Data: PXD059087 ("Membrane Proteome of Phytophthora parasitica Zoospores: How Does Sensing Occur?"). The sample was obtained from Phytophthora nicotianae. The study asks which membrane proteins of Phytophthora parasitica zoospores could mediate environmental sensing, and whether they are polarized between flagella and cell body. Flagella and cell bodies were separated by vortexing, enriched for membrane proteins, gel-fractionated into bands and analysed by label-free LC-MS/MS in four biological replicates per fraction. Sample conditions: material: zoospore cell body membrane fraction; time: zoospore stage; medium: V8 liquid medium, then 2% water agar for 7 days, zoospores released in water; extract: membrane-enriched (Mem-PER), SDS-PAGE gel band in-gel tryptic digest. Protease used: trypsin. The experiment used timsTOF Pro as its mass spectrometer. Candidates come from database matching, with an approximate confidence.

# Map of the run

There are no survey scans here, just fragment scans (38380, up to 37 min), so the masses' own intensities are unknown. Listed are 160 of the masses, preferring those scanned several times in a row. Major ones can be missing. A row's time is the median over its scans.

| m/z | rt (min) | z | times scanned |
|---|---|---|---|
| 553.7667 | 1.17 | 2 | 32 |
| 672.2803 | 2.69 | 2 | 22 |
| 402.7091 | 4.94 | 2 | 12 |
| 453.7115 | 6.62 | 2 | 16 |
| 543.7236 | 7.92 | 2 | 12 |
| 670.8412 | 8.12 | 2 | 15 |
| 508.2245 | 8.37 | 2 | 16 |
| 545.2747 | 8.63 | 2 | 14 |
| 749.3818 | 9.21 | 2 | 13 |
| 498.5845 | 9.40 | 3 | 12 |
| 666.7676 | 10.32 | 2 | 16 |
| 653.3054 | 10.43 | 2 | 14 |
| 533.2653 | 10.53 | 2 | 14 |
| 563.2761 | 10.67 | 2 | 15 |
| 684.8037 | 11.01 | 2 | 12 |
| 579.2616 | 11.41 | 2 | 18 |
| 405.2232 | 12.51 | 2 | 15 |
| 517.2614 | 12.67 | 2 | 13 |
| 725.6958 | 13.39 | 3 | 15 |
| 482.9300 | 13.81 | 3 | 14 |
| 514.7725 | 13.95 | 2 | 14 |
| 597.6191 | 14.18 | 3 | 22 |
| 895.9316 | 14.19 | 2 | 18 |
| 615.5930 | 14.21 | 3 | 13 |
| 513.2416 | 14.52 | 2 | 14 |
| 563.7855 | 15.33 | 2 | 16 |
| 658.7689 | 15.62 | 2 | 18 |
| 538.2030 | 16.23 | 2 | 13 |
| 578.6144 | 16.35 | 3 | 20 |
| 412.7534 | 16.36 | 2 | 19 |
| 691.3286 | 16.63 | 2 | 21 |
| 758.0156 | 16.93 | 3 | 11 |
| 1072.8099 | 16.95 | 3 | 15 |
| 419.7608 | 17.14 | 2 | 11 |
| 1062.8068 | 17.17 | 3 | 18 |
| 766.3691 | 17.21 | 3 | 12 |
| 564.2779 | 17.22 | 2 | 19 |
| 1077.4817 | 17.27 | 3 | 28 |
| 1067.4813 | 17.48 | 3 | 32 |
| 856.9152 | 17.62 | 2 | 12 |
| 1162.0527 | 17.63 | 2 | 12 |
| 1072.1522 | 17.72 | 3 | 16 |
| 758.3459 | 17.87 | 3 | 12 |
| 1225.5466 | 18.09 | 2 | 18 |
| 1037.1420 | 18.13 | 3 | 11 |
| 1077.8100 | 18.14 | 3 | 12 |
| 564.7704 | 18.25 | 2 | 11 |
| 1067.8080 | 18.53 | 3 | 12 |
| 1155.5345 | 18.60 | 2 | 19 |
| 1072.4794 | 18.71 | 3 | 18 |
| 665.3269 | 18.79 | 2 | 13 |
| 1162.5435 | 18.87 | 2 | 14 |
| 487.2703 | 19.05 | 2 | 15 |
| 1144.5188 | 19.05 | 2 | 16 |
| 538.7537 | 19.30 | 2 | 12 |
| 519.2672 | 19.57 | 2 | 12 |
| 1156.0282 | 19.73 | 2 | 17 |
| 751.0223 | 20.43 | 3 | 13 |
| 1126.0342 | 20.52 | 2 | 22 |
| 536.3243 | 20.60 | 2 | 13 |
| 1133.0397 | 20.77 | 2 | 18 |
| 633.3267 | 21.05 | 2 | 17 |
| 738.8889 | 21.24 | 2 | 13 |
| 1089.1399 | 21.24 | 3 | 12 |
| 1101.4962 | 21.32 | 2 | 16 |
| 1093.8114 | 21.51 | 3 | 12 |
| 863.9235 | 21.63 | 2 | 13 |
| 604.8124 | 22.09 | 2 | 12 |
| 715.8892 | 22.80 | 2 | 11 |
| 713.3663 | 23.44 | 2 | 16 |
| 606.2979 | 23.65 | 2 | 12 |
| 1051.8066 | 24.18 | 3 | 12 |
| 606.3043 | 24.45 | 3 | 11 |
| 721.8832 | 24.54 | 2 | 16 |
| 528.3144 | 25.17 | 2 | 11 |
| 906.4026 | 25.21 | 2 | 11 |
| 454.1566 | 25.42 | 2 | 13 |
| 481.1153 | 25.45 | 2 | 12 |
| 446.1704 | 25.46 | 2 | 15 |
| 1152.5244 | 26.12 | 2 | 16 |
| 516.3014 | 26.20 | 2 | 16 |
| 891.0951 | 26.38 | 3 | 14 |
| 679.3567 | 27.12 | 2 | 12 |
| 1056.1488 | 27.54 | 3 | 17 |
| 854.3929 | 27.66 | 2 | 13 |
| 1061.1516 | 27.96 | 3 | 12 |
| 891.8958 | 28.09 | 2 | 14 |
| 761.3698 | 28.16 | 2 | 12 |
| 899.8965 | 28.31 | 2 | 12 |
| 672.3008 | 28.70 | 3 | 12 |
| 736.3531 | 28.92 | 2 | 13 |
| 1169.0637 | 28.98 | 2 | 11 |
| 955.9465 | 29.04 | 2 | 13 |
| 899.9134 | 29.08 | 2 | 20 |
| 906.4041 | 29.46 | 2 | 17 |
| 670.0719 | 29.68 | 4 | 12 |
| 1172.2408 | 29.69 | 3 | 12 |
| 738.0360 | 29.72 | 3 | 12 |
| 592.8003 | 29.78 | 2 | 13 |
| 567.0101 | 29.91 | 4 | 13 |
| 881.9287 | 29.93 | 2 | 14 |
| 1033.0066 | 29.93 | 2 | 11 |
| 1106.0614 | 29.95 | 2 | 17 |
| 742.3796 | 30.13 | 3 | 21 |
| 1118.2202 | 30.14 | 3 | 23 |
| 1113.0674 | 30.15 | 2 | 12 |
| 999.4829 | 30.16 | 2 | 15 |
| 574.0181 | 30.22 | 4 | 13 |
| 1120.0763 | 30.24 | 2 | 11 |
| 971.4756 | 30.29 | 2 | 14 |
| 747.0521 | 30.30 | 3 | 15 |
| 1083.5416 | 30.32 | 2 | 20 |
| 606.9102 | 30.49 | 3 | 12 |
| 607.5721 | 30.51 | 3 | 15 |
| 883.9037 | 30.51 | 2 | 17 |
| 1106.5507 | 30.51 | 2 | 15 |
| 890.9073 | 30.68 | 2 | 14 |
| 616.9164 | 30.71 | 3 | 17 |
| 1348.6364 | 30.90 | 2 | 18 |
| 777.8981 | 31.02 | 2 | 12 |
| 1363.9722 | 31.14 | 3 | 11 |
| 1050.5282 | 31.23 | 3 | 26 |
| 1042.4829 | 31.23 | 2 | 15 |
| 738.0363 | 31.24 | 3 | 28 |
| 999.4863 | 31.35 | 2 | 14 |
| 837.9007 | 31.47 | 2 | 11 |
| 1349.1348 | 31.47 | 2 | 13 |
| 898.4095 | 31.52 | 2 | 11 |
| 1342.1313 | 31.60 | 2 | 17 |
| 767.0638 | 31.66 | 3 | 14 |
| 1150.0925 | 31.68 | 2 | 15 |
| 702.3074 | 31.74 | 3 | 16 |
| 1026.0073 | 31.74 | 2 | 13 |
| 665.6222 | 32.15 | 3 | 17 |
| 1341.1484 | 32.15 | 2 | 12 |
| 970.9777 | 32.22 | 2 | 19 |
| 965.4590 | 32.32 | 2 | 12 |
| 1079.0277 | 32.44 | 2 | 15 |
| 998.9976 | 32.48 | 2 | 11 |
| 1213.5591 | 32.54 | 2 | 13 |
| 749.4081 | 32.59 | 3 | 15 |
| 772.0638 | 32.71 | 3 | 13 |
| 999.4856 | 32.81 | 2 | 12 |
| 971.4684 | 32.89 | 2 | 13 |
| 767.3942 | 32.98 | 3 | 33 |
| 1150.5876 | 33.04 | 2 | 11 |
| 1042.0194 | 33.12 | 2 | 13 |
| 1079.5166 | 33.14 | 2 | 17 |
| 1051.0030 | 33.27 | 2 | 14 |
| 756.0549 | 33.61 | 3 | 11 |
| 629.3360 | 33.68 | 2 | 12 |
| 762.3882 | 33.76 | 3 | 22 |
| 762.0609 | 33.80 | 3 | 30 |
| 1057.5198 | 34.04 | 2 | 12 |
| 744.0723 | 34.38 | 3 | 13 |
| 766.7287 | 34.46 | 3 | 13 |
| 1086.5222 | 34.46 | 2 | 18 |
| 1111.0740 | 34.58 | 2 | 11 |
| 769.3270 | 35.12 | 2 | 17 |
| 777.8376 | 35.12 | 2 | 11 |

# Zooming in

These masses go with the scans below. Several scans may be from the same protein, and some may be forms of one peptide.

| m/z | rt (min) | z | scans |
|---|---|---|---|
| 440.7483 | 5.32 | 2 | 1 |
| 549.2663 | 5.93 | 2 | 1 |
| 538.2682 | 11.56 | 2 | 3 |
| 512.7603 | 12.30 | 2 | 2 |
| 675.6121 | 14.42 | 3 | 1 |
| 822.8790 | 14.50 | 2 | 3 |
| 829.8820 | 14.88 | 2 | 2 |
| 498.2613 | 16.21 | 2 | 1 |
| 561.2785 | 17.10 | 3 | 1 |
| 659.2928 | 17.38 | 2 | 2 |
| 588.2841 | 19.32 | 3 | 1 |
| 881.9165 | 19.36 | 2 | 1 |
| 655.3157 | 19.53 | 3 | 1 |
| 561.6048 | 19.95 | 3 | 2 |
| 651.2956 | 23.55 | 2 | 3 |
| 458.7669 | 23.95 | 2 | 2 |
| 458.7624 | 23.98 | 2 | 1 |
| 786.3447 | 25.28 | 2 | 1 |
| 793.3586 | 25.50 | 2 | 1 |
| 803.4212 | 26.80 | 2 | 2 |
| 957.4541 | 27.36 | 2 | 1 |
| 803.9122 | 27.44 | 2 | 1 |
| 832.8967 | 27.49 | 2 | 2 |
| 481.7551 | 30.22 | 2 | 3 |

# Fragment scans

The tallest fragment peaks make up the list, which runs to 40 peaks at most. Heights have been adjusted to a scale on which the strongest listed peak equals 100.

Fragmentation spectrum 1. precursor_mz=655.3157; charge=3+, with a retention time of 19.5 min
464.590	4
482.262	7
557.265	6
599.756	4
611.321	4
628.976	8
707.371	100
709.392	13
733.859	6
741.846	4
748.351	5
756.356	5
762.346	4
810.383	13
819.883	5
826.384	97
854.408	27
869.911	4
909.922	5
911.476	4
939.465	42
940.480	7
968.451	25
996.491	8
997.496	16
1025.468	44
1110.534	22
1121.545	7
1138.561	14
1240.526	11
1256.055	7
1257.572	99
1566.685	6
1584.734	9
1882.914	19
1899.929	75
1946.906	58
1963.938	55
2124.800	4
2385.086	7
Peptide call: RPEAWGELGNM[+15.9949]PQTAYK (fairly confident)
From: Uncharacterized protein (L917_07008, W2LCP9)
Peaks accounted for:
- y6, 707.371
- b11, 1257.572
- b7, 826.384
- parent, 1963.938
- y9, 1025.468
- b8, 939.465
- y7, 854.408
- y8, 968.451
- b10, 1110.534
- y10, 1138.561
- b9, 996.491
- y4, 482.262
- b14-NH3, 1566.685
- b13^2, 741.846
- a8, 911.476

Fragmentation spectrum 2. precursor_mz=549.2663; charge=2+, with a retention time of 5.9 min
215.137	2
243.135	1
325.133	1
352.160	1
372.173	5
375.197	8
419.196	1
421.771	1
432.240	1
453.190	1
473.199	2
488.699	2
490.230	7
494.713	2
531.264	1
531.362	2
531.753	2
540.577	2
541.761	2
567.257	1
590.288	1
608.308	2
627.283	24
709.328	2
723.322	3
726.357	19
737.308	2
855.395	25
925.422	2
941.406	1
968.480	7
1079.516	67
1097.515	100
Peptide call: ELEVHDAER (confident)
From: Uncharacterized protein (L917_07008, W2LCP9)
Peaks accounted for:
- parent, 1097.515
- y7, 855.395
- y5, 627.283
- y6, 726.357
- y3, 375.197
- y8, 968.480
- y4, 490.230
- b3, 372.173
- b6, 723.322
- a2, 215.137
- b5, 608.308
- y6-NH3, 709.328
- y4-NH3, 473.199
- internal VHD, 352.160
- b2, 243.135
- b5-H2O, 590.288
- y7-H2O^2, 419.196

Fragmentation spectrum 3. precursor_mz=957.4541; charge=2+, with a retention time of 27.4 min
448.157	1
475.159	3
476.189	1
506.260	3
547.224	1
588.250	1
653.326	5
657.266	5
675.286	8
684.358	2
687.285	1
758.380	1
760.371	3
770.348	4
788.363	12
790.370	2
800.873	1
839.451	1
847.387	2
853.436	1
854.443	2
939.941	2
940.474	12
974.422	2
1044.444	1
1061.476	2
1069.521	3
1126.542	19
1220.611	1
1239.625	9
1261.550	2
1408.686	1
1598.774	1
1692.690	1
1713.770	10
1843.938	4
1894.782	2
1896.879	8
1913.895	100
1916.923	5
Peptide call: TVDC[+57.0215]AQLGESSIFSSGQK (confident)
From: Uncharacterized protein (L917_07008, W2LCP9)
Peaks accounted for:
- parent, 1913.895
- y11, 1126.542
- b7, 788.363
- y9, 940.474
- y16, 1713.770
- y12, 1239.625
- b6, 675.286
- b6-H2O, 657.266
- y6, 653.326
- b7-H2O, 770.348
- y5, 506.260
- y10, 1069.521
- internal DC[+57.0215]AQ, 475.159
- a7, 760.371
- b10, 1061.476
- b9, 974.422
- b12, 1261.550
- b4, 476.189
- b5, 547.224
- b10-NH3, 1044.444
- y8, 853.436
- y15, 1598.774

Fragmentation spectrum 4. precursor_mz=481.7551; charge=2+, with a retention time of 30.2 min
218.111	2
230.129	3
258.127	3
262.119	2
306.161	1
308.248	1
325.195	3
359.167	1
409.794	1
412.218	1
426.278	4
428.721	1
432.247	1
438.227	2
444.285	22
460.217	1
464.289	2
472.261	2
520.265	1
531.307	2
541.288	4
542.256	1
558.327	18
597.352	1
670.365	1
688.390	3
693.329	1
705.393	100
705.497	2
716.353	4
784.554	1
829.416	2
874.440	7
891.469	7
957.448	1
Peptide call: AWFNPLSK (fairly confident)
From: Uncharacterized protein (L917_07008, W2LCP9)
Peaks accounted for:
- y6, 705.393
- y4, 444.285
- y5, 558.327
- y7-NH3, 874.440
- y7, 891.469
- y5-NH3, 541.288
- y4-H2O, 426.278
- a2, 230.129
- b2, 258.127
- internal FN, 262.119
- internal FNPL, 472.261
- internal NPLS, 412.218

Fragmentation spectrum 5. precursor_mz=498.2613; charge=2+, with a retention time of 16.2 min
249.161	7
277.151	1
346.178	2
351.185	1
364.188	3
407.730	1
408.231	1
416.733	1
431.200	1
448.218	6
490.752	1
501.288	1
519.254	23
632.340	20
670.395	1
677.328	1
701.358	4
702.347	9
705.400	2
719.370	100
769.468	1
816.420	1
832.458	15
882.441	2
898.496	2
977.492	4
Peptide call: YLSLASEGR (confident)
From: Uncharacterized protein (L917_07008, W2LCP9)
Peaks accounted for:
- y7, 719.370
- y5, 519.254
- y6, 632.340
- y8, 832.458
- y7-NH3, 702.347
- a2, 249.161
- y4, 448.218
- y7-H2O, 701.358
- b3, 364.188
- b3-H2O, 346.178
- y7-H2O^2, 351.185
- y8^2, 416.733
- y8-H2O^2, 407.730

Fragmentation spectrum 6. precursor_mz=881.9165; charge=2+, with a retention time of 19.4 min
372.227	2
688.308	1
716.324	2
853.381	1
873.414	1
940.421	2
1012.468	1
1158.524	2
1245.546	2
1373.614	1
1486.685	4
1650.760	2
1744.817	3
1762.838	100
Peptide call: LYIQSFASHDNDPQK (fairly confident)
From: Uncharacterized protein (L917_07008, W2LCP9)
Peaks accounted for:
- parent, 1762.838
- y13, 1486.685
- y3, 372.227
- y10, 1158.524
- y11, 1245.546
- y8, 940.421
- y6, 716.324
- parent-NH3^2, 873.414
- y12, 1373.614
- y7, 853.381

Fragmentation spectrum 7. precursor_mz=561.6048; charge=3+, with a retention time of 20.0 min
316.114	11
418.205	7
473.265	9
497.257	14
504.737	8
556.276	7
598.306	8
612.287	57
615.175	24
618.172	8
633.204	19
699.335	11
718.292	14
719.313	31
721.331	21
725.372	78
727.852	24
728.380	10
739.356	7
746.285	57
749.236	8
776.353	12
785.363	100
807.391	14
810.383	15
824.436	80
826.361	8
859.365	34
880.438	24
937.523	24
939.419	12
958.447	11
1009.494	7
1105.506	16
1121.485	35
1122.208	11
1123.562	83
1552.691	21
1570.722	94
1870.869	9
Peptide call: LN[+0.9840]GSDEEIVIDAHNR (confident)
From: Uncharacterized protein (L917_07008, W2LCP9)
Peaks accounted for:
- y14^2, 785.363
- y7, 824.436
- y6, 725.372
- b7, 746.285
- y5, 612.287
- b8, 859.365
- y8, 937.523
- y13^2, 727.852
- y14-NH3, 1552.691
- y4, 497.257
- a7, 718.292
- y14-H2O^2, 776.353
- y12^2, 699.335
- b9, 958.447
- y10^2, 598.306

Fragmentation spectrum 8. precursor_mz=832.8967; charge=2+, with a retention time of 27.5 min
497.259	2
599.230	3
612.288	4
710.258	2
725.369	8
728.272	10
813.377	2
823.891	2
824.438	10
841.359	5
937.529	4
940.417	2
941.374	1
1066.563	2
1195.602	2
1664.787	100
Relative to scan 7, the neutral mass is about 18.01 Da lighter. Shared peaks include that scan's y4, y5, y6, y7 and y8. Moved by the same mass: scan 7's b7 to 728.272, b8 to 841.359, b9 to 940.417.
Peptide call: LN[-17.0265]GSDEEIVIDAHNR (leaning)
From: Uncharacterized protein (L917_07008, W2LCP9), if the peptide is right
Peaks accounted for:
- parent, 1664.787
- b7, 728.272
- y7, 824.438
- y6, 725.369
- b8, 841.359
- y5, 612.288
- y8, 937.529
- b6, 599.230
- y9, 1066.563
- b9, 940.417
- parent-H2O^2, 823.891
- y4, 497.259
- y10, 1195.602
- b7-H2O, 710.258

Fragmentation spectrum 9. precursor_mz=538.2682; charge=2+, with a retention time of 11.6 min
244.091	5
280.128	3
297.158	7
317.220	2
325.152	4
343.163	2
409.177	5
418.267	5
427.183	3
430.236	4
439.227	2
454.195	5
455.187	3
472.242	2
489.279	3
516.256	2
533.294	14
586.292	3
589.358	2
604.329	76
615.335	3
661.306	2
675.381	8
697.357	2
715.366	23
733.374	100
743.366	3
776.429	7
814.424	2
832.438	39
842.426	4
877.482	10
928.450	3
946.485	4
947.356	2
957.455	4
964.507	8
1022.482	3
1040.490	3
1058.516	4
Peptide call: ENVEADTGLK (confident)
From: Uncharacterized protein (L917_07008, W2LCP9)
Peaks accounted for:
- y7, 733.374
- y6, 604.329
- y8, 832.438
- y7-H2O, 715.366
- y5, 533.294
- y4, 418.267
- b2, 244.091
- b4-H2O, 454.195
- b3-H2O, 325.152
- y9, 946.485
- y3, 317.220
- b3, 343.163
- y8-H2O, 814.424

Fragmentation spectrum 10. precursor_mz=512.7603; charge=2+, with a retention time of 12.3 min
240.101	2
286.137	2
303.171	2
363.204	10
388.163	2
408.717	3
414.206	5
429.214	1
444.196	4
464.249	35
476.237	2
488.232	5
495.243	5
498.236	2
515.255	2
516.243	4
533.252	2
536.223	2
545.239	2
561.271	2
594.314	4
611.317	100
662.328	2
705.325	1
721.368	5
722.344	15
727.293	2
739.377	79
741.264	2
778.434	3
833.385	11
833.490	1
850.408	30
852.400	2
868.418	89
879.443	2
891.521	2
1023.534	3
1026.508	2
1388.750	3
Peptide call: GVEQFTTSR (confident)
From: Uncharacterized protein (L917_07008, W2LCP9)
Peaks accounted for:
- y5, 611.317
- y7, 868.418
- y6, 739.377
- y4, 464.249
- b8, 850.408
- y6-NH3, 722.344
- b8-NH3, 833.385
- y3, 363.204
- b4, 414.206
- y6-H2O, 721.368
- b6, 662.328
- b5, 561.271
- b3, 286.137

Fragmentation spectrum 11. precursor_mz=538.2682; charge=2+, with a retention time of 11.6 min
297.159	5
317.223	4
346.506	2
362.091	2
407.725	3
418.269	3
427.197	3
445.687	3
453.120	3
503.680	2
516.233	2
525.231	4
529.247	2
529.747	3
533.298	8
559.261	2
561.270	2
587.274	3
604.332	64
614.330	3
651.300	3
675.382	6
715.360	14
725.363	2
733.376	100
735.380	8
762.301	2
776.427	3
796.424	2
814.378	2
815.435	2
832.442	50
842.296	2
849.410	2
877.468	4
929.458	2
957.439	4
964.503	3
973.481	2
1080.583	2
Same precursor as scan 9 and at about the same time. Recurring here: that scan's y3, y4, y5, y6, y7 and y8.
Peptide call: ENVEADTGLK (confident)
From: Uncharacterized protein (L917_07008, W2LCP9)
Peaks accounted for:
- y7, 733.376
- y6, 604.332
- y8, 832.442
- y7-H2O, 715.360
- y5, 533.298
- b5-H2O, 525.231
- y3, 317.223
- y4, 418.269
- parent-NH3^2, 529.747
- y8-H2O^2, 407.725
- y9-NH3, 929.458
- y8-NH3, 815.435

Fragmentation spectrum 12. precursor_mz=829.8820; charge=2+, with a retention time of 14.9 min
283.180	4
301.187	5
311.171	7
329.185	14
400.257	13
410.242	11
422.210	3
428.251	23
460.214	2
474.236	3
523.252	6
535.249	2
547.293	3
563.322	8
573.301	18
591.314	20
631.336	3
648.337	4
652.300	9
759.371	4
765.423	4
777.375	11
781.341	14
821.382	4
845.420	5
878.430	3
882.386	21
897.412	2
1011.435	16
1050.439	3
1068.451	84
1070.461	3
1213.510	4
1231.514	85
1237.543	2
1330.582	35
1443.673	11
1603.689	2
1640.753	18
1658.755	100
Peptide call: GGTIVYGETEETC[+71.0371]TK (leaning)
From: Uncharacterized protein (L917_07008, W2LCP9), if the peptide is right
Peaks accounted for:
- parent, 1658.755
- y10, 1231.514
- y9, 1068.451
- y11, 1330.582
- b5, 428.251
- y7, 882.386
- b6, 591.314
- b6-H2O, 573.301
- y8, 1011.435
- b4, 329.185
- y6, 781.341
- a5, 400.257
- b8, 777.375
- b5-H2O, 410.242
- y12, 1443.673
- y5, 652.300
- a6, 563.322
- b4-H2O, 311.171
- y4, 523.252
- a4, 301.187
- parent-NH3^2, 821.382
- y10-H2O, 1213.510
- b7, 648.337
- b8-H2O, 759.371
- y3, 422.210
- y9-H2O, 1050.439
- b9, 878.430
- b12, 1237.543

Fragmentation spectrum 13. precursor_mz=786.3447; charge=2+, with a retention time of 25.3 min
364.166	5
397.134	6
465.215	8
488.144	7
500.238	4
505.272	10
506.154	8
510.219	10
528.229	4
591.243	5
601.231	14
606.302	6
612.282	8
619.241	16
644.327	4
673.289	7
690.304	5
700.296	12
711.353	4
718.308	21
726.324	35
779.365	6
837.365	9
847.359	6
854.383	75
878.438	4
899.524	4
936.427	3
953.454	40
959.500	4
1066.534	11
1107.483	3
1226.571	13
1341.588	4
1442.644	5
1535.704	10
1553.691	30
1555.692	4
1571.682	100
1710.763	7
Peptide call: ETDC[+57.0215]LVQNFTGC[+57.0215]K (confident)
From: Uncharacterized protein (L917_07008, W2LCP9)
Peaks accounted for:
- parent, 1571.682
- y7, 854.383
- y8, 953.454
- y6, 726.324
- b6, 718.308
- b5, 619.241
- b5-H2O, 601.231
- y10, 1226.571
- b6-H2O, 700.296
- y9, 1066.534
- y7-NH3, 837.365
- b4, 506.154
- y4, 465.215
- y5, 612.282
- b4-H2O, 488.144
- y12, 1442.644
- a5, 591.243
- y3, 364.166
- y11, 1341.588
- b9, 1107.483
- y8-NH3, 936.427

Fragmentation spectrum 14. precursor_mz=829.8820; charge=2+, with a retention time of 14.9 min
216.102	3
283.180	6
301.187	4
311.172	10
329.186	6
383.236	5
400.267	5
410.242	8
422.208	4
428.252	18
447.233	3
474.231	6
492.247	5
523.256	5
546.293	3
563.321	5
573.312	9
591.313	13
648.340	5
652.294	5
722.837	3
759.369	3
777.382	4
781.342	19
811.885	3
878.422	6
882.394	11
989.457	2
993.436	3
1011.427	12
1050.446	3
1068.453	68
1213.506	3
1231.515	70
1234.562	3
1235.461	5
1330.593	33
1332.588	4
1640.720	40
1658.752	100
Peptide call: GGTIVYGETEETC[+71.0371]TK (leaning)
From: Uncharacterized protein (L917_07008, W2LCP9), if the peptide is right
Peaks accounted for:
- parent, 1658.752
- y10, 1231.515
- y9, 1068.453
- y11, 1330.593
- y6, 781.342
- b5, 428.252
- b6, 591.313
- y8, 1011.427
- y7, 882.394
- b4-H2O, 311.172
- b6-H2O, 573.312
- b5-H2O, 410.242
- b9, 878.422
- b4, 329.186
- a6, 563.321
- y4, 523.256
- y5, 652.294
- b7, 648.340
- b8, 777.382
- a4, 301.187
- y3, 422.208
- y9-H2O, 1050.446
- y10-H2O, 1213.506
- b8-H2O, 759.369
- b3, 216.102
- y8-H2O, 993.436
- b10-H2O, 989.457

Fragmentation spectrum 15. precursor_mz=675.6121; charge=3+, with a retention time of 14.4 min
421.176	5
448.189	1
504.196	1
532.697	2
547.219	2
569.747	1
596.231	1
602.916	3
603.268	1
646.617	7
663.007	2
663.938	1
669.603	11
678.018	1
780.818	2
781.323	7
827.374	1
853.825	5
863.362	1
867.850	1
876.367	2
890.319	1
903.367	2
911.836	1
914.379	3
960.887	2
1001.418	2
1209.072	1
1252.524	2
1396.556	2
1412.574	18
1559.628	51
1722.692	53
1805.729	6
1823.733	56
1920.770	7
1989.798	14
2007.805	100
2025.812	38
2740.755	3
Peptide call: SNTYFC[+57.0215]NHSSEC[+57.0215]YEVK (confident)
From: Uncharacterized protein (L917_07008, W2LCP9)
Peaks accounted for:
- y14, 1823.733
- y13, 1722.692
- y12, 1559.628
- y11, 1412.574
- parent-H2O^3, 669.603
- y15-NH3, 1920.770
- y14-H2O, 1805.729
- y7, 914.379
- y10, 1252.524
- b9-H2O^2, 547.219
- y14-H2O^2, 903.367
- y8, 1001.418
- y15-NH3^2, 960.887
- b5-NH3, 596.231
- b8-NH3^2, 504.196
- b14^2, 890.319
- b4-H2O, 448.189
- y6, 827.374
- y9^2, 569.747

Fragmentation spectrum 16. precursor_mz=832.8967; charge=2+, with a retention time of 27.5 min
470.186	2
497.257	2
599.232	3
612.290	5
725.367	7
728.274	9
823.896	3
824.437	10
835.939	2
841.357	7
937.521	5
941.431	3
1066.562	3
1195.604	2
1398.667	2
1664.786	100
Compared with scan 7, this peptide measures about 18.01 Da lighter. Shared peaks include that scan's y4, y5, y6, y7 and y8. Moved by the same mass: that scan's b7 to 728.274, b8 to 841.357.
Peptide call: LN[-17.0265]GSDEEIVIDAHNR (leaning)
From: Uncharacterized protein (L917_07008, W2LCP9), if the peptide is right
Peaks accounted for:
- parent, 1664.786
- y7, 824.437
- b7, 728.274
- y6, 725.367
- b8, 841.357
- y8, 937.521
- y5, 612.290
- b6, 599.232
- y9, 1066.562
- parent-H2O^2, 823.896
- y4, 497.257
- b5, 470.186
- y10, 1195.604

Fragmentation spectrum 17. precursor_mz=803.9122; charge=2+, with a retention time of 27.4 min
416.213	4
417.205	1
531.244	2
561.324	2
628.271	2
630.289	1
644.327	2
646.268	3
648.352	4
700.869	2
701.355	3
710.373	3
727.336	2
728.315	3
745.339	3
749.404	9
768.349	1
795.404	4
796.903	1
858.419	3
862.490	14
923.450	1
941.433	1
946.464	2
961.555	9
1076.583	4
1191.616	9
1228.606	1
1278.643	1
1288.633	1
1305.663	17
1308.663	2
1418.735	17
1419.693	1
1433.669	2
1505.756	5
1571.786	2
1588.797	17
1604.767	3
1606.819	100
Peptide call: TSLNN[+0.9840]DVLTSTEAIK (confident)
From: Uncharacterized protein (L917_07008, W2LCP9)
Peaks accounted for:
- parent, 1606.819
- y13, 1418.735
- y12, 1305.663
- y8, 862.490
- y9, 961.555
- y11, 1191.616
- y7, 749.404
- y14, 1505.756
- y10, 1076.583
- b4, 416.213
- y6, 648.352
- parent-NH3^2, 795.404
- b7-NH3, 728.315
- b6, 646.268
- b8, 858.419
- b7, 745.339
- y13-NH3^2, 701.355
- y12-H2O^2, 644.327
- b5, 531.244
- y5, 561.324
- y13-H2O^2, 700.869
- y12-NH3, 1288.633

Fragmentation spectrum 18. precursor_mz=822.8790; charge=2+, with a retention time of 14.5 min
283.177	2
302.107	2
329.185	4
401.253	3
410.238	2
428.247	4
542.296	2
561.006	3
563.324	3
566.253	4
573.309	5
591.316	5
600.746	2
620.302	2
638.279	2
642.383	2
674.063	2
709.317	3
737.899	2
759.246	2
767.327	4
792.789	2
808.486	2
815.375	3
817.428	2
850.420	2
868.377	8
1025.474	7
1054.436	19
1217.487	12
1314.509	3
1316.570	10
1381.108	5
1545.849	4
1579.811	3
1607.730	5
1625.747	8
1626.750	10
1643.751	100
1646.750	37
Peptide call: GGTIVYGETEETC[+57.0215]TK (fairly confident)
From: Uncharacterized protein (L917_07008, W2LCP9)
Peaks accounted for:
- y9, 1054.436
- y10, 1217.487
- y11, 1316.570
- y7, 868.377
- b6, 591.316
- b6-H2O, 573.309
- y6, 767.327
- b5, 428.247
- b4, 329.185
- a6, 563.324
- b5-H2O, 410.238
- y5, 638.279
- y10-NH3^2, 600.746

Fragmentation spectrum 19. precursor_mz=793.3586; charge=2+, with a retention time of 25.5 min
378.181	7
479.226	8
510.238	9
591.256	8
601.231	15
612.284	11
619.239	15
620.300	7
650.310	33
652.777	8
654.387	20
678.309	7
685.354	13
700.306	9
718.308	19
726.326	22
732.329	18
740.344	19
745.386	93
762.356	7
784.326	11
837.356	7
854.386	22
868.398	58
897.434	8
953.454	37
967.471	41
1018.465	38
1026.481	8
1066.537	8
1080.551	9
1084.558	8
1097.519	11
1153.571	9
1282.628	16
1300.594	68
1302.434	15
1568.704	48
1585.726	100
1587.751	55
Against scan 13, this peptide measures about 14.03 Da heavier. The peaks in common include scan 13's b5 and b6. Moved by the same mass: scan 13's y6 to 740.344, y7 to 868.398, y8 to 967.471, y9 to 1080.551.
Peptide call: ETDC[+57.0215]LVQNFTGC[+71.0371]K (leaning)
From: Uncharacterized protein (L917_07008, W2LCP9), if the peptide is right
Peaks accounted for:
- y7, 868.398
- y8, 967.471
- y6, 740.344
- b6, 718.308
- b5-H2O, 601.231
- b5, 619.239
- y10-NH3^2, 612.284
- y9, 1080.551
- y4, 479.226
- y11^2, 678.309
- y3, 378.181

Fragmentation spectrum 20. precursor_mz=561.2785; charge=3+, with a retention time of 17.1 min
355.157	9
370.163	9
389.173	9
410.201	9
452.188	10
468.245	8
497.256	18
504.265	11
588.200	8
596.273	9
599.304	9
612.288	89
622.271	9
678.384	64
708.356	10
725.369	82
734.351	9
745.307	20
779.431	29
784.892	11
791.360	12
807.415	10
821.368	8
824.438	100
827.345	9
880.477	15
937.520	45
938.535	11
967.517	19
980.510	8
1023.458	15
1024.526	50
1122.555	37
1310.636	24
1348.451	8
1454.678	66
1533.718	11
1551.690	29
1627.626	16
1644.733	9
Relative to scan 7, this peptide measures about 0.98 Da lighter. The peaks in common include scan 7's y4, y5, y6, y7 and y8. Moved by the same mass: scan 7's b7 to 745.307.
Peptide call: LNGSDEEIVIDAHNR (confident)
From: Uncharacterized protein (L917_07008, W2LCP9)
Peaks accounted for:
- y7, 824.438
- y5, 612.288
- y6, 725.369
- y13, 1454.678
- y8, 937.520
- y14-NH3, 1551.690
- y11, 1310.636
- b7, 745.307
- y4, 497.256
- y7-NH3, 807.415
- y6-NH3, 708.356
- b4-NH3, 355.157

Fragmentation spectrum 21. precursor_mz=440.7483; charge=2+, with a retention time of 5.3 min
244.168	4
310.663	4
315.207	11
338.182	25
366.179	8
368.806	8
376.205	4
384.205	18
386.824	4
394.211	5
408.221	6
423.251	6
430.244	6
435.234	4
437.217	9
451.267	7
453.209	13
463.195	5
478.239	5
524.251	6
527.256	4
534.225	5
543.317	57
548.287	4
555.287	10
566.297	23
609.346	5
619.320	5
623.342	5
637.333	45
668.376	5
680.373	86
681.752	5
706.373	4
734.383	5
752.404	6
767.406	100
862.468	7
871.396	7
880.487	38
Peptide call: LSHLDAPK (confident)
From: Uncharacterized protein (L917_07008, W2LCP9)
Peaks accounted for:
- y7, 767.406
- y6, 680.373
- y5, 543.317
- b6, 637.333
- parent, 880.487
- b3, 338.182
- b5, 566.297
- y7^2, 384.205
- internal SHLD, 453.209
- y3, 315.207
- internal HLDA, 437.217
- internal HLD, 366.179
- b4, 451.267
- b6-H2O, 619.320
- b7, 734.383
- y2, 244.168
- b5-H2O, 548.287

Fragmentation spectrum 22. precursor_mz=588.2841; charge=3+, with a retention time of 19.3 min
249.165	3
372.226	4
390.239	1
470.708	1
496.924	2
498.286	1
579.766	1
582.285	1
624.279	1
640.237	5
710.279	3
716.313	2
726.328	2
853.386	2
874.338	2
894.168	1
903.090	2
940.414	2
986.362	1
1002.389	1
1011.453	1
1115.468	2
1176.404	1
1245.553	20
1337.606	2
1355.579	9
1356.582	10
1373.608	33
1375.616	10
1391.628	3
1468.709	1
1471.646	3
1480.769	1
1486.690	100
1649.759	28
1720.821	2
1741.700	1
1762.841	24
Same neutral mass as scan 6, at another charge and at about the same time. Recurring here: scan 6's y3, y6, y7, y8, y11, y12 and y13.
Peptide call: LYIQSFASHDNDPQK (confident)
From: Uncharacterized protein (L917_07008, W2LCP9)
Peaks accounted for:
- y13, 1486.690
- y12, 1373.608
- y14, 1649.759
- parent, 1762.841
- y11, 1245.553
- y12-NH3, 1356.582
- y3, 372.226
- b13-NH3, 1471.646
- b12, 1391.628
- y8, 940.414
- y7, 853.386
- y6, 716.313
- parent-H2O^3, 582.285
- b3, 390.239
- y10^2, 579.766
- y9, 1011.453
- y8^2, 470.708

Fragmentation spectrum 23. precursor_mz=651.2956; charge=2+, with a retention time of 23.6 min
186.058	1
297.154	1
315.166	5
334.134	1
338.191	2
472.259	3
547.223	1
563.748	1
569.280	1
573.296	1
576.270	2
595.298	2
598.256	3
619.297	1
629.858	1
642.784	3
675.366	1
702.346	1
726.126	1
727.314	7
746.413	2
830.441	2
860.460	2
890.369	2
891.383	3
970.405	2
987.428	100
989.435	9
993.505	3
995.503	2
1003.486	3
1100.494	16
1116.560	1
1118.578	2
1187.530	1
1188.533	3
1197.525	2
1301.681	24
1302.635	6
Peptide call: NSLPYEMEYR (confident)
From: Uncharacterized protein (L917_07008, W2LCP9)
Peaks accounted for:
- y7, 987.428
- y8, 1100.494
- y5, 727.314
- b3, 315.166
- y4, 598.256
- parent-NH3^2, 642.784
- y7-NH3, 970.405
- y6, 890.369
- b3-H2O, 297.154
- y9, 1187.530

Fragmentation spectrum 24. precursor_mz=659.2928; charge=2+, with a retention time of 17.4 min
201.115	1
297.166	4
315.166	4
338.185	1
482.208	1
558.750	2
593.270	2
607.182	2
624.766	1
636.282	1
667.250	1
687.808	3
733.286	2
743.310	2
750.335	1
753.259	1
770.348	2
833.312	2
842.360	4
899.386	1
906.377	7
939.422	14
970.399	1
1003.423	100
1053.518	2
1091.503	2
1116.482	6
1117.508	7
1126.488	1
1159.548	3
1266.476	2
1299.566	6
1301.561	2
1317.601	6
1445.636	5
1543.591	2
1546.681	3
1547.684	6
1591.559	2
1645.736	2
Against scan 23, this peptide measures about 15.99 Da heavier. Recurring here: scan 23's b3. Shifted by that mass: that scan's y5 to 743.310, y6 to 906.377, y7 to 1003.423, y8 to 1116.482.
Peptide call: NSLPYEM[+15.9949]EYR (fairly confident)
From: Uncharacterized protein (L917_07008, W2LCP9)
Peaks accounted for:
- y7, 1003.423
- y7-CH4SO, 939.422
- y6, 906.377
- y8, 1116.482
- b3, 315.166
- y5, 743.310
- y8^2, 558.750
- y9-H2O^2, 593.270
- y2, 338.185

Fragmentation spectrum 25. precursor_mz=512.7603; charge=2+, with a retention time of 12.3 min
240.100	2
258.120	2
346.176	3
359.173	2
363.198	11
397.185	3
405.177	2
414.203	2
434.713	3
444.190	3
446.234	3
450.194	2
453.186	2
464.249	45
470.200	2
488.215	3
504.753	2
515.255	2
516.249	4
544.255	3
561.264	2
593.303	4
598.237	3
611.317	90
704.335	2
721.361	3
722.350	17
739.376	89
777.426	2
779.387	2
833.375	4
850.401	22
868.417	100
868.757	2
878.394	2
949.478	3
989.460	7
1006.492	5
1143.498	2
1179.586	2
The same precursor as scan 10 and at about the same time. Shared peaks include that scan's b4, b5, b8, y3, y4, y5, y6 and y7.
Peptide call: GVEQFTTSR (confident)
From: Uncharacterized protein (L917_07008, W2LCP9)
Peaks accounted for:
- y7, 868.417
- y5, 611.317
- y6, 739.376
- y4, 464.249
- b8, 850.401
- y6-NH3, 722.350
- y3, 363.198
- b8-NH3, 833.375
- y5-H2O, 593.303
- y6-H2O, 721.361
- y8-H2O, 949.478
- y3-NH3, 346.176
- y4-H2O, 446.234
- y7^2, 434.713
- b5, 561.264
- b4, 414.203
- internal EQF, 405.177

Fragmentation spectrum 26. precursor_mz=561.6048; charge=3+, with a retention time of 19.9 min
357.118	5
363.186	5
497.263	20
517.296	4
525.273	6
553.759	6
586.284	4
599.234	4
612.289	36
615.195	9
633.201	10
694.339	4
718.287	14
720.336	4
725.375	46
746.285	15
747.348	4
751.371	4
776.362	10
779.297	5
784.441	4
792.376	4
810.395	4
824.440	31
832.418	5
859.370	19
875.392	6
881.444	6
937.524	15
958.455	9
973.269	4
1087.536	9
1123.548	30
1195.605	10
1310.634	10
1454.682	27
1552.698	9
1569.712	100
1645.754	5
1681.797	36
Same precursor as scan 7 and at about the same time. Shared peaks include scan 7's b7, b8, b9, y4, y5, y6, y7 and y8.
Peptide call: LN[+0.9840]GSDEEIVIDAHNR (fairly confident)
From: Uncharacterized protein (L917_07008, W2LCP9)
Peaks accounted for:
- y14, 1569.712
- y6, 725.375
- y5, 612.289
- y7, 824.440
- y13, 1454.682
- y4, 497.263
- b8, 859.370
- b7, 746.285
- y8, 937.524
- a7, 718.287
- y14-H2O^2, 776.362
- y10, 1195.605
- y11, 1310.634
- b9, 958.455
- y14-NH3, 1552.698
- y9-NH3^2, 525.273
- y6^2, 363.186
- b6-H2O, 599.234

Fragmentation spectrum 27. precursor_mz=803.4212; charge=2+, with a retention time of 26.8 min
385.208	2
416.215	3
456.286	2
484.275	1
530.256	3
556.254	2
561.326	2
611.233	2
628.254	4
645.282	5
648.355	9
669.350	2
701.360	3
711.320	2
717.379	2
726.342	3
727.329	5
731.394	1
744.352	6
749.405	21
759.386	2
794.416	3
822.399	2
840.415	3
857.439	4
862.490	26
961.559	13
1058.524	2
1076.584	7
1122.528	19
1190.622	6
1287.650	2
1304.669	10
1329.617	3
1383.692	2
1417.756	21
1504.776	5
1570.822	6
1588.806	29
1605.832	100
Against scan 17, the neutral mass is about 0.98 Da lighter. The peaks in common include scan 17's b4, y5, y6, y7, y8, y9 and y10. Moved by the same mass: that scan's b5 to 530.256, b6 to 645.282, b7 to 744.352, b8 to 857.439, y11 to 1190.622.
Peptide call: TSLNNDVLTSTEAIK (confident)
From: Uncharacterized protein (L917_07008, W2LCP9)
Peaks accounted for:
- parent, 1605.832
- y8, 862.490
- y13, 1417.756
- y7, 749.405
- y9, 961.559
- y12, 1304.669
- y6, 648.355
- y10, 1076.584
- y11, 1190.622
- b7, 744.352
- b7-NH3, 727.329
- b6, 645.282
- y14, 1504.776
- b8, 857.439
- b6-NH3, 628.254
- parent-H2O^2, 794.416
- b13-NH3, 1329.617
- b5, 530.256
- b7-H2O, 726.342
- b8-NH3, 840.415
- b4, 416.215
- y5, 561.326
- y12-NH3, 1287.650
- y7-H2O, 731.394

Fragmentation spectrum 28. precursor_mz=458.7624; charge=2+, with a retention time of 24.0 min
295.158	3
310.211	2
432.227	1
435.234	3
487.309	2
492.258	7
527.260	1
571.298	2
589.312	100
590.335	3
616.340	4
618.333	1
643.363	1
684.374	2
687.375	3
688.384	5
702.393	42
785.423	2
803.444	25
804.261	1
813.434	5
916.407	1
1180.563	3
Peptide call: ITLPGYPR (confident)
From: Uncharacterized protein (L917_07008, W2LCP9)
Peaks accounted for:
- y5, 589.312
- y6, 702.393
- y7, 803.444
- y4, 492.258
- y5^2, 295.158
- y3, 435.234
- y7-H2O, 785.423
- b3-H2O, 310.211

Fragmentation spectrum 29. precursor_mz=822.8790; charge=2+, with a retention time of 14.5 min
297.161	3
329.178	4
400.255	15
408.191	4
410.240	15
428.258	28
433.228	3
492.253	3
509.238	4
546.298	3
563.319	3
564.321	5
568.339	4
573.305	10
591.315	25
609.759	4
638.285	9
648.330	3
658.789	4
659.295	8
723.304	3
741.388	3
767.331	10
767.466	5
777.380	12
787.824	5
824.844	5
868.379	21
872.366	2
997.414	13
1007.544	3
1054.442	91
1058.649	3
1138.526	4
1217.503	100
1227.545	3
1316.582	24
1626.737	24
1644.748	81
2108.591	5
The same precursor as scan 18 and at about the same time. Shared peaks include scan 18's b5, b6, y5, y6, y7, y9, y10 and y11.
Peptide call: GGTIVYGETEETC[+57.0215]TK (confident)
From: Uncharacterized protein (L917_07008, W2LCP9)
Peaks accounted for:
- y10, 1217.503
- y9, 1054.442
- parent, 1644.748
- b5, 428.258
- b6, 591.315
- y11, 1316.582
- y7, 868.379
- b5-H2O, 410.240
- a5, 400.255
- y8, 997.414
- b8, 777.380
- y6, 767.331
- b6-H2O, 573.305
- y5, 638.285
- y3, 408.191
- y11^2, 658.789
- y4, 509.238
- b4, 329.178
- b7, 648.330
- a6, 563.319

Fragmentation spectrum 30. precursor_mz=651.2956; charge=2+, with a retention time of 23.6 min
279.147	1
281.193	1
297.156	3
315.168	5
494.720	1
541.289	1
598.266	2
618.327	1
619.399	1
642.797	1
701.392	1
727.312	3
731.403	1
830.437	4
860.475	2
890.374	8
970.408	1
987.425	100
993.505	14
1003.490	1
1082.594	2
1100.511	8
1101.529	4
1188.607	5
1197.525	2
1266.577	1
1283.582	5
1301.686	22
Same precursor as scan 23 and at about the same time. The peaks in common include that scan's b3, y4, y5, y6, y7 and y8.
Peptide call: NSLPYEMEYR (confident)
From: Uncharacterized protein (L917_07008, W2LCP9)
Peaks accounted for:
- y7, 987.425
- y6, 890.374
- y8, 1100.511
- b3, 315.168
- b3-H2O, 297.156
- y5, 727.312
- y4, 598.266
- y7-NH3, 970.408

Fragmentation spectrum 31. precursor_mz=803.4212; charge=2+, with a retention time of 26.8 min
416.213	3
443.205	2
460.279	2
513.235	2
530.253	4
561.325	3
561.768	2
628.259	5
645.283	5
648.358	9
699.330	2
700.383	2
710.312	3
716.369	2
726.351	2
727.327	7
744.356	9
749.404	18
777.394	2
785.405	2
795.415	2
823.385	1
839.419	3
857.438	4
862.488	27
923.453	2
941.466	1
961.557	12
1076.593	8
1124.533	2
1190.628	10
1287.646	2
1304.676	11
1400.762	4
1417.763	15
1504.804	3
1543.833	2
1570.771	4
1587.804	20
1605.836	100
Same precursor as scan 27 and at about the same time. Shared peaks include that scan's y7, y8, y9, y10, y11, y12, y13 and y14.
Peptide call: TSLNNDVLTSTEAIK (confident)
From: Uncharacterized protein (L917_07008, W2LCP9)
Peaks accounted for:
- parent, 1605.836
- y8, 862.488
- y7, 749.404
- y13, 1417.763
- y9, 961.557
- y12, 1304.676
- y11, 1190.628
- y6, 648.358
- b7, 744.356
- y10, 1076.593
- b7-NH3, 727.327
- b6, 645.283
- b6-NH3, 628.259
- b8, 857.438
- b5, 530.253
- y5, 561.325
- y14, 1504.804
- b8-H2O, 839.419
- b4, 416.213
- y12-NH3, 1287.646
- b5-NH3, 513.235
- y4, 460.279
- y13-H2O^2, 700.383
- b7-H2O, 726.351
- b9-NH3, 941.466

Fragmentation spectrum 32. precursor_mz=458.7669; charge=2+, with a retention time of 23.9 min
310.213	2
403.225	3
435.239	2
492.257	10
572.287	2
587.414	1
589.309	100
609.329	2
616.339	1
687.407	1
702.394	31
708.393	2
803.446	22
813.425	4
Same precursor as scan 28 and at about the same time. The peaks in common include scan 28's y3, y4, y5, y6 and y7.
Peptide call: ITLPGYPR (confident)
From: Uncharacterized protein (L917_07008, W2LCP9)
Peaks accounted for:
- y5, 589.309
- y6, 702.394
- y7, 803.446
- y4, 492.257
- y3, 435.239
- b3-H2O, 310.213
- y5-NH3, 572.287

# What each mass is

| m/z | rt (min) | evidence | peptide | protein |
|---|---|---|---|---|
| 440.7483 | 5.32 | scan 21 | LSHLDAPK | Uncharacterized protein (W2LCP9) |
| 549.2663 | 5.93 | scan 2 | ELEVHDAER | Uncharacterized protein (W2LCP9) |
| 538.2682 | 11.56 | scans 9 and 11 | ENVEADTGLK | Uncharacterized protein (W2LCP9) |
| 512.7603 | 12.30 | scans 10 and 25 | GVEQFTTSR | Uncharacterized protein (W2LCP9) |
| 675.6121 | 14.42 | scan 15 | SNTYFC[+57.0215]NHSSEC[+57.0215]YEVK | Uncharacterized protein (W2LCP9) |
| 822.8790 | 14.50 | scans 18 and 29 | GGTIVYGETEETC[+57.0215]TK | Uncharacterized protein (W2LCP9) |
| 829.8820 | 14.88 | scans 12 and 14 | GGTIVYGETEETC[+71.0371]TK (uncertain) | Uncharacterized protein (W2LCP9), if the peptide is right |
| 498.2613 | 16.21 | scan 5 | YLSLASEGR | Uncharacterized protein (W2LCP9) |
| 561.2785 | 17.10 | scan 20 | LNGSDEEIVIDAHNR | Uncharacterized protein (W2LCP9) |
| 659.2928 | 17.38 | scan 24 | NSLPYEM[+15.9949]EYR | Uncharacterized protein (W2LCP9) |
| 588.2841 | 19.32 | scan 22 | LYIQSFASHDNDPQK | Uncharacterized protein (W2LCP9) |
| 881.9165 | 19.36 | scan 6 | LYIQSFASHDNDPQK | Uncharacterized protein (W2LCP9) |
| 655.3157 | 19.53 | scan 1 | RPEAWGELGNM[+15.9949]PQTAYK | Uncharacterized protein (W2LCP9) |
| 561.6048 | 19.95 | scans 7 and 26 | LN[+0.9840]GSDEEIVIDAHNR | Uncharacterized protein (W2LCP9) |
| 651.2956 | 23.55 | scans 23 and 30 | NSLPYEMEYR | Uncharacterized protein (W2LCP9) |
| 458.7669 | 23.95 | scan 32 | ITLPGYPR | Uncharacterized protein (W2LCP9) |
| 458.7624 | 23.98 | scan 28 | ITLPGYPR | Uncharacterized protein (W2LCP9) |
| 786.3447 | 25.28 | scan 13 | ETDC[+57.0215]LVQNFTGC[+57.0215]K | Uncharacterized protein (W2LCP9) |
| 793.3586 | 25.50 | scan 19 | ETDC[+57.0215]LVQNFTGC[+71.0371]K (uncertain) | Uncharacterized protein (W2LCP9), if the peptide is right |
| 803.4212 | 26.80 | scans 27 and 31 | TSLNNDVLTSTEAIK | Uncharacterized protein (W2LCP9) |
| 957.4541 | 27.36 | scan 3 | TVDC[+57.0215]AQLGESSIFSSGQK | Uncharacterized protein (W2LCP9) |
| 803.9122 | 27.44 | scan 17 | TSLNN[+0.9840]DVLTSTEAIK | Uncharacterized protein (W2LCP9) |
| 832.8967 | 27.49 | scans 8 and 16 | LN[-17.0265]GSDEEIVIDAHNR (uncertain) | Uncharacterized protein (W2LCP9), if the peptide is right |
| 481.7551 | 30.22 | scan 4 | AWFNPLSK | Uncharacterized protein (W2LCP9) |

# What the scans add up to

- Scans 1, 2, 3, 4, 5, 6, 7, 9, 10, 11, 13, 15, 17, 18, 20, 21, 22, 23, 24, 25, 26, 27, 28, 29, 30, 31 and 32: 16 peptides of Uncharacterized protein (L917_07008, W2LCP9). These scans cover residues 1291-1303, 1308-1322, 1394-1418, 1461-1484, 1493-1507, 1541-1550, 1639-1657, 1663-1670, 1735-1751, 1820-1834, 1958-1975, 1990-1997 and 2005-2012 of its 2873 residues. Scans 8, 12, 14, 16 and 19 may belong here too.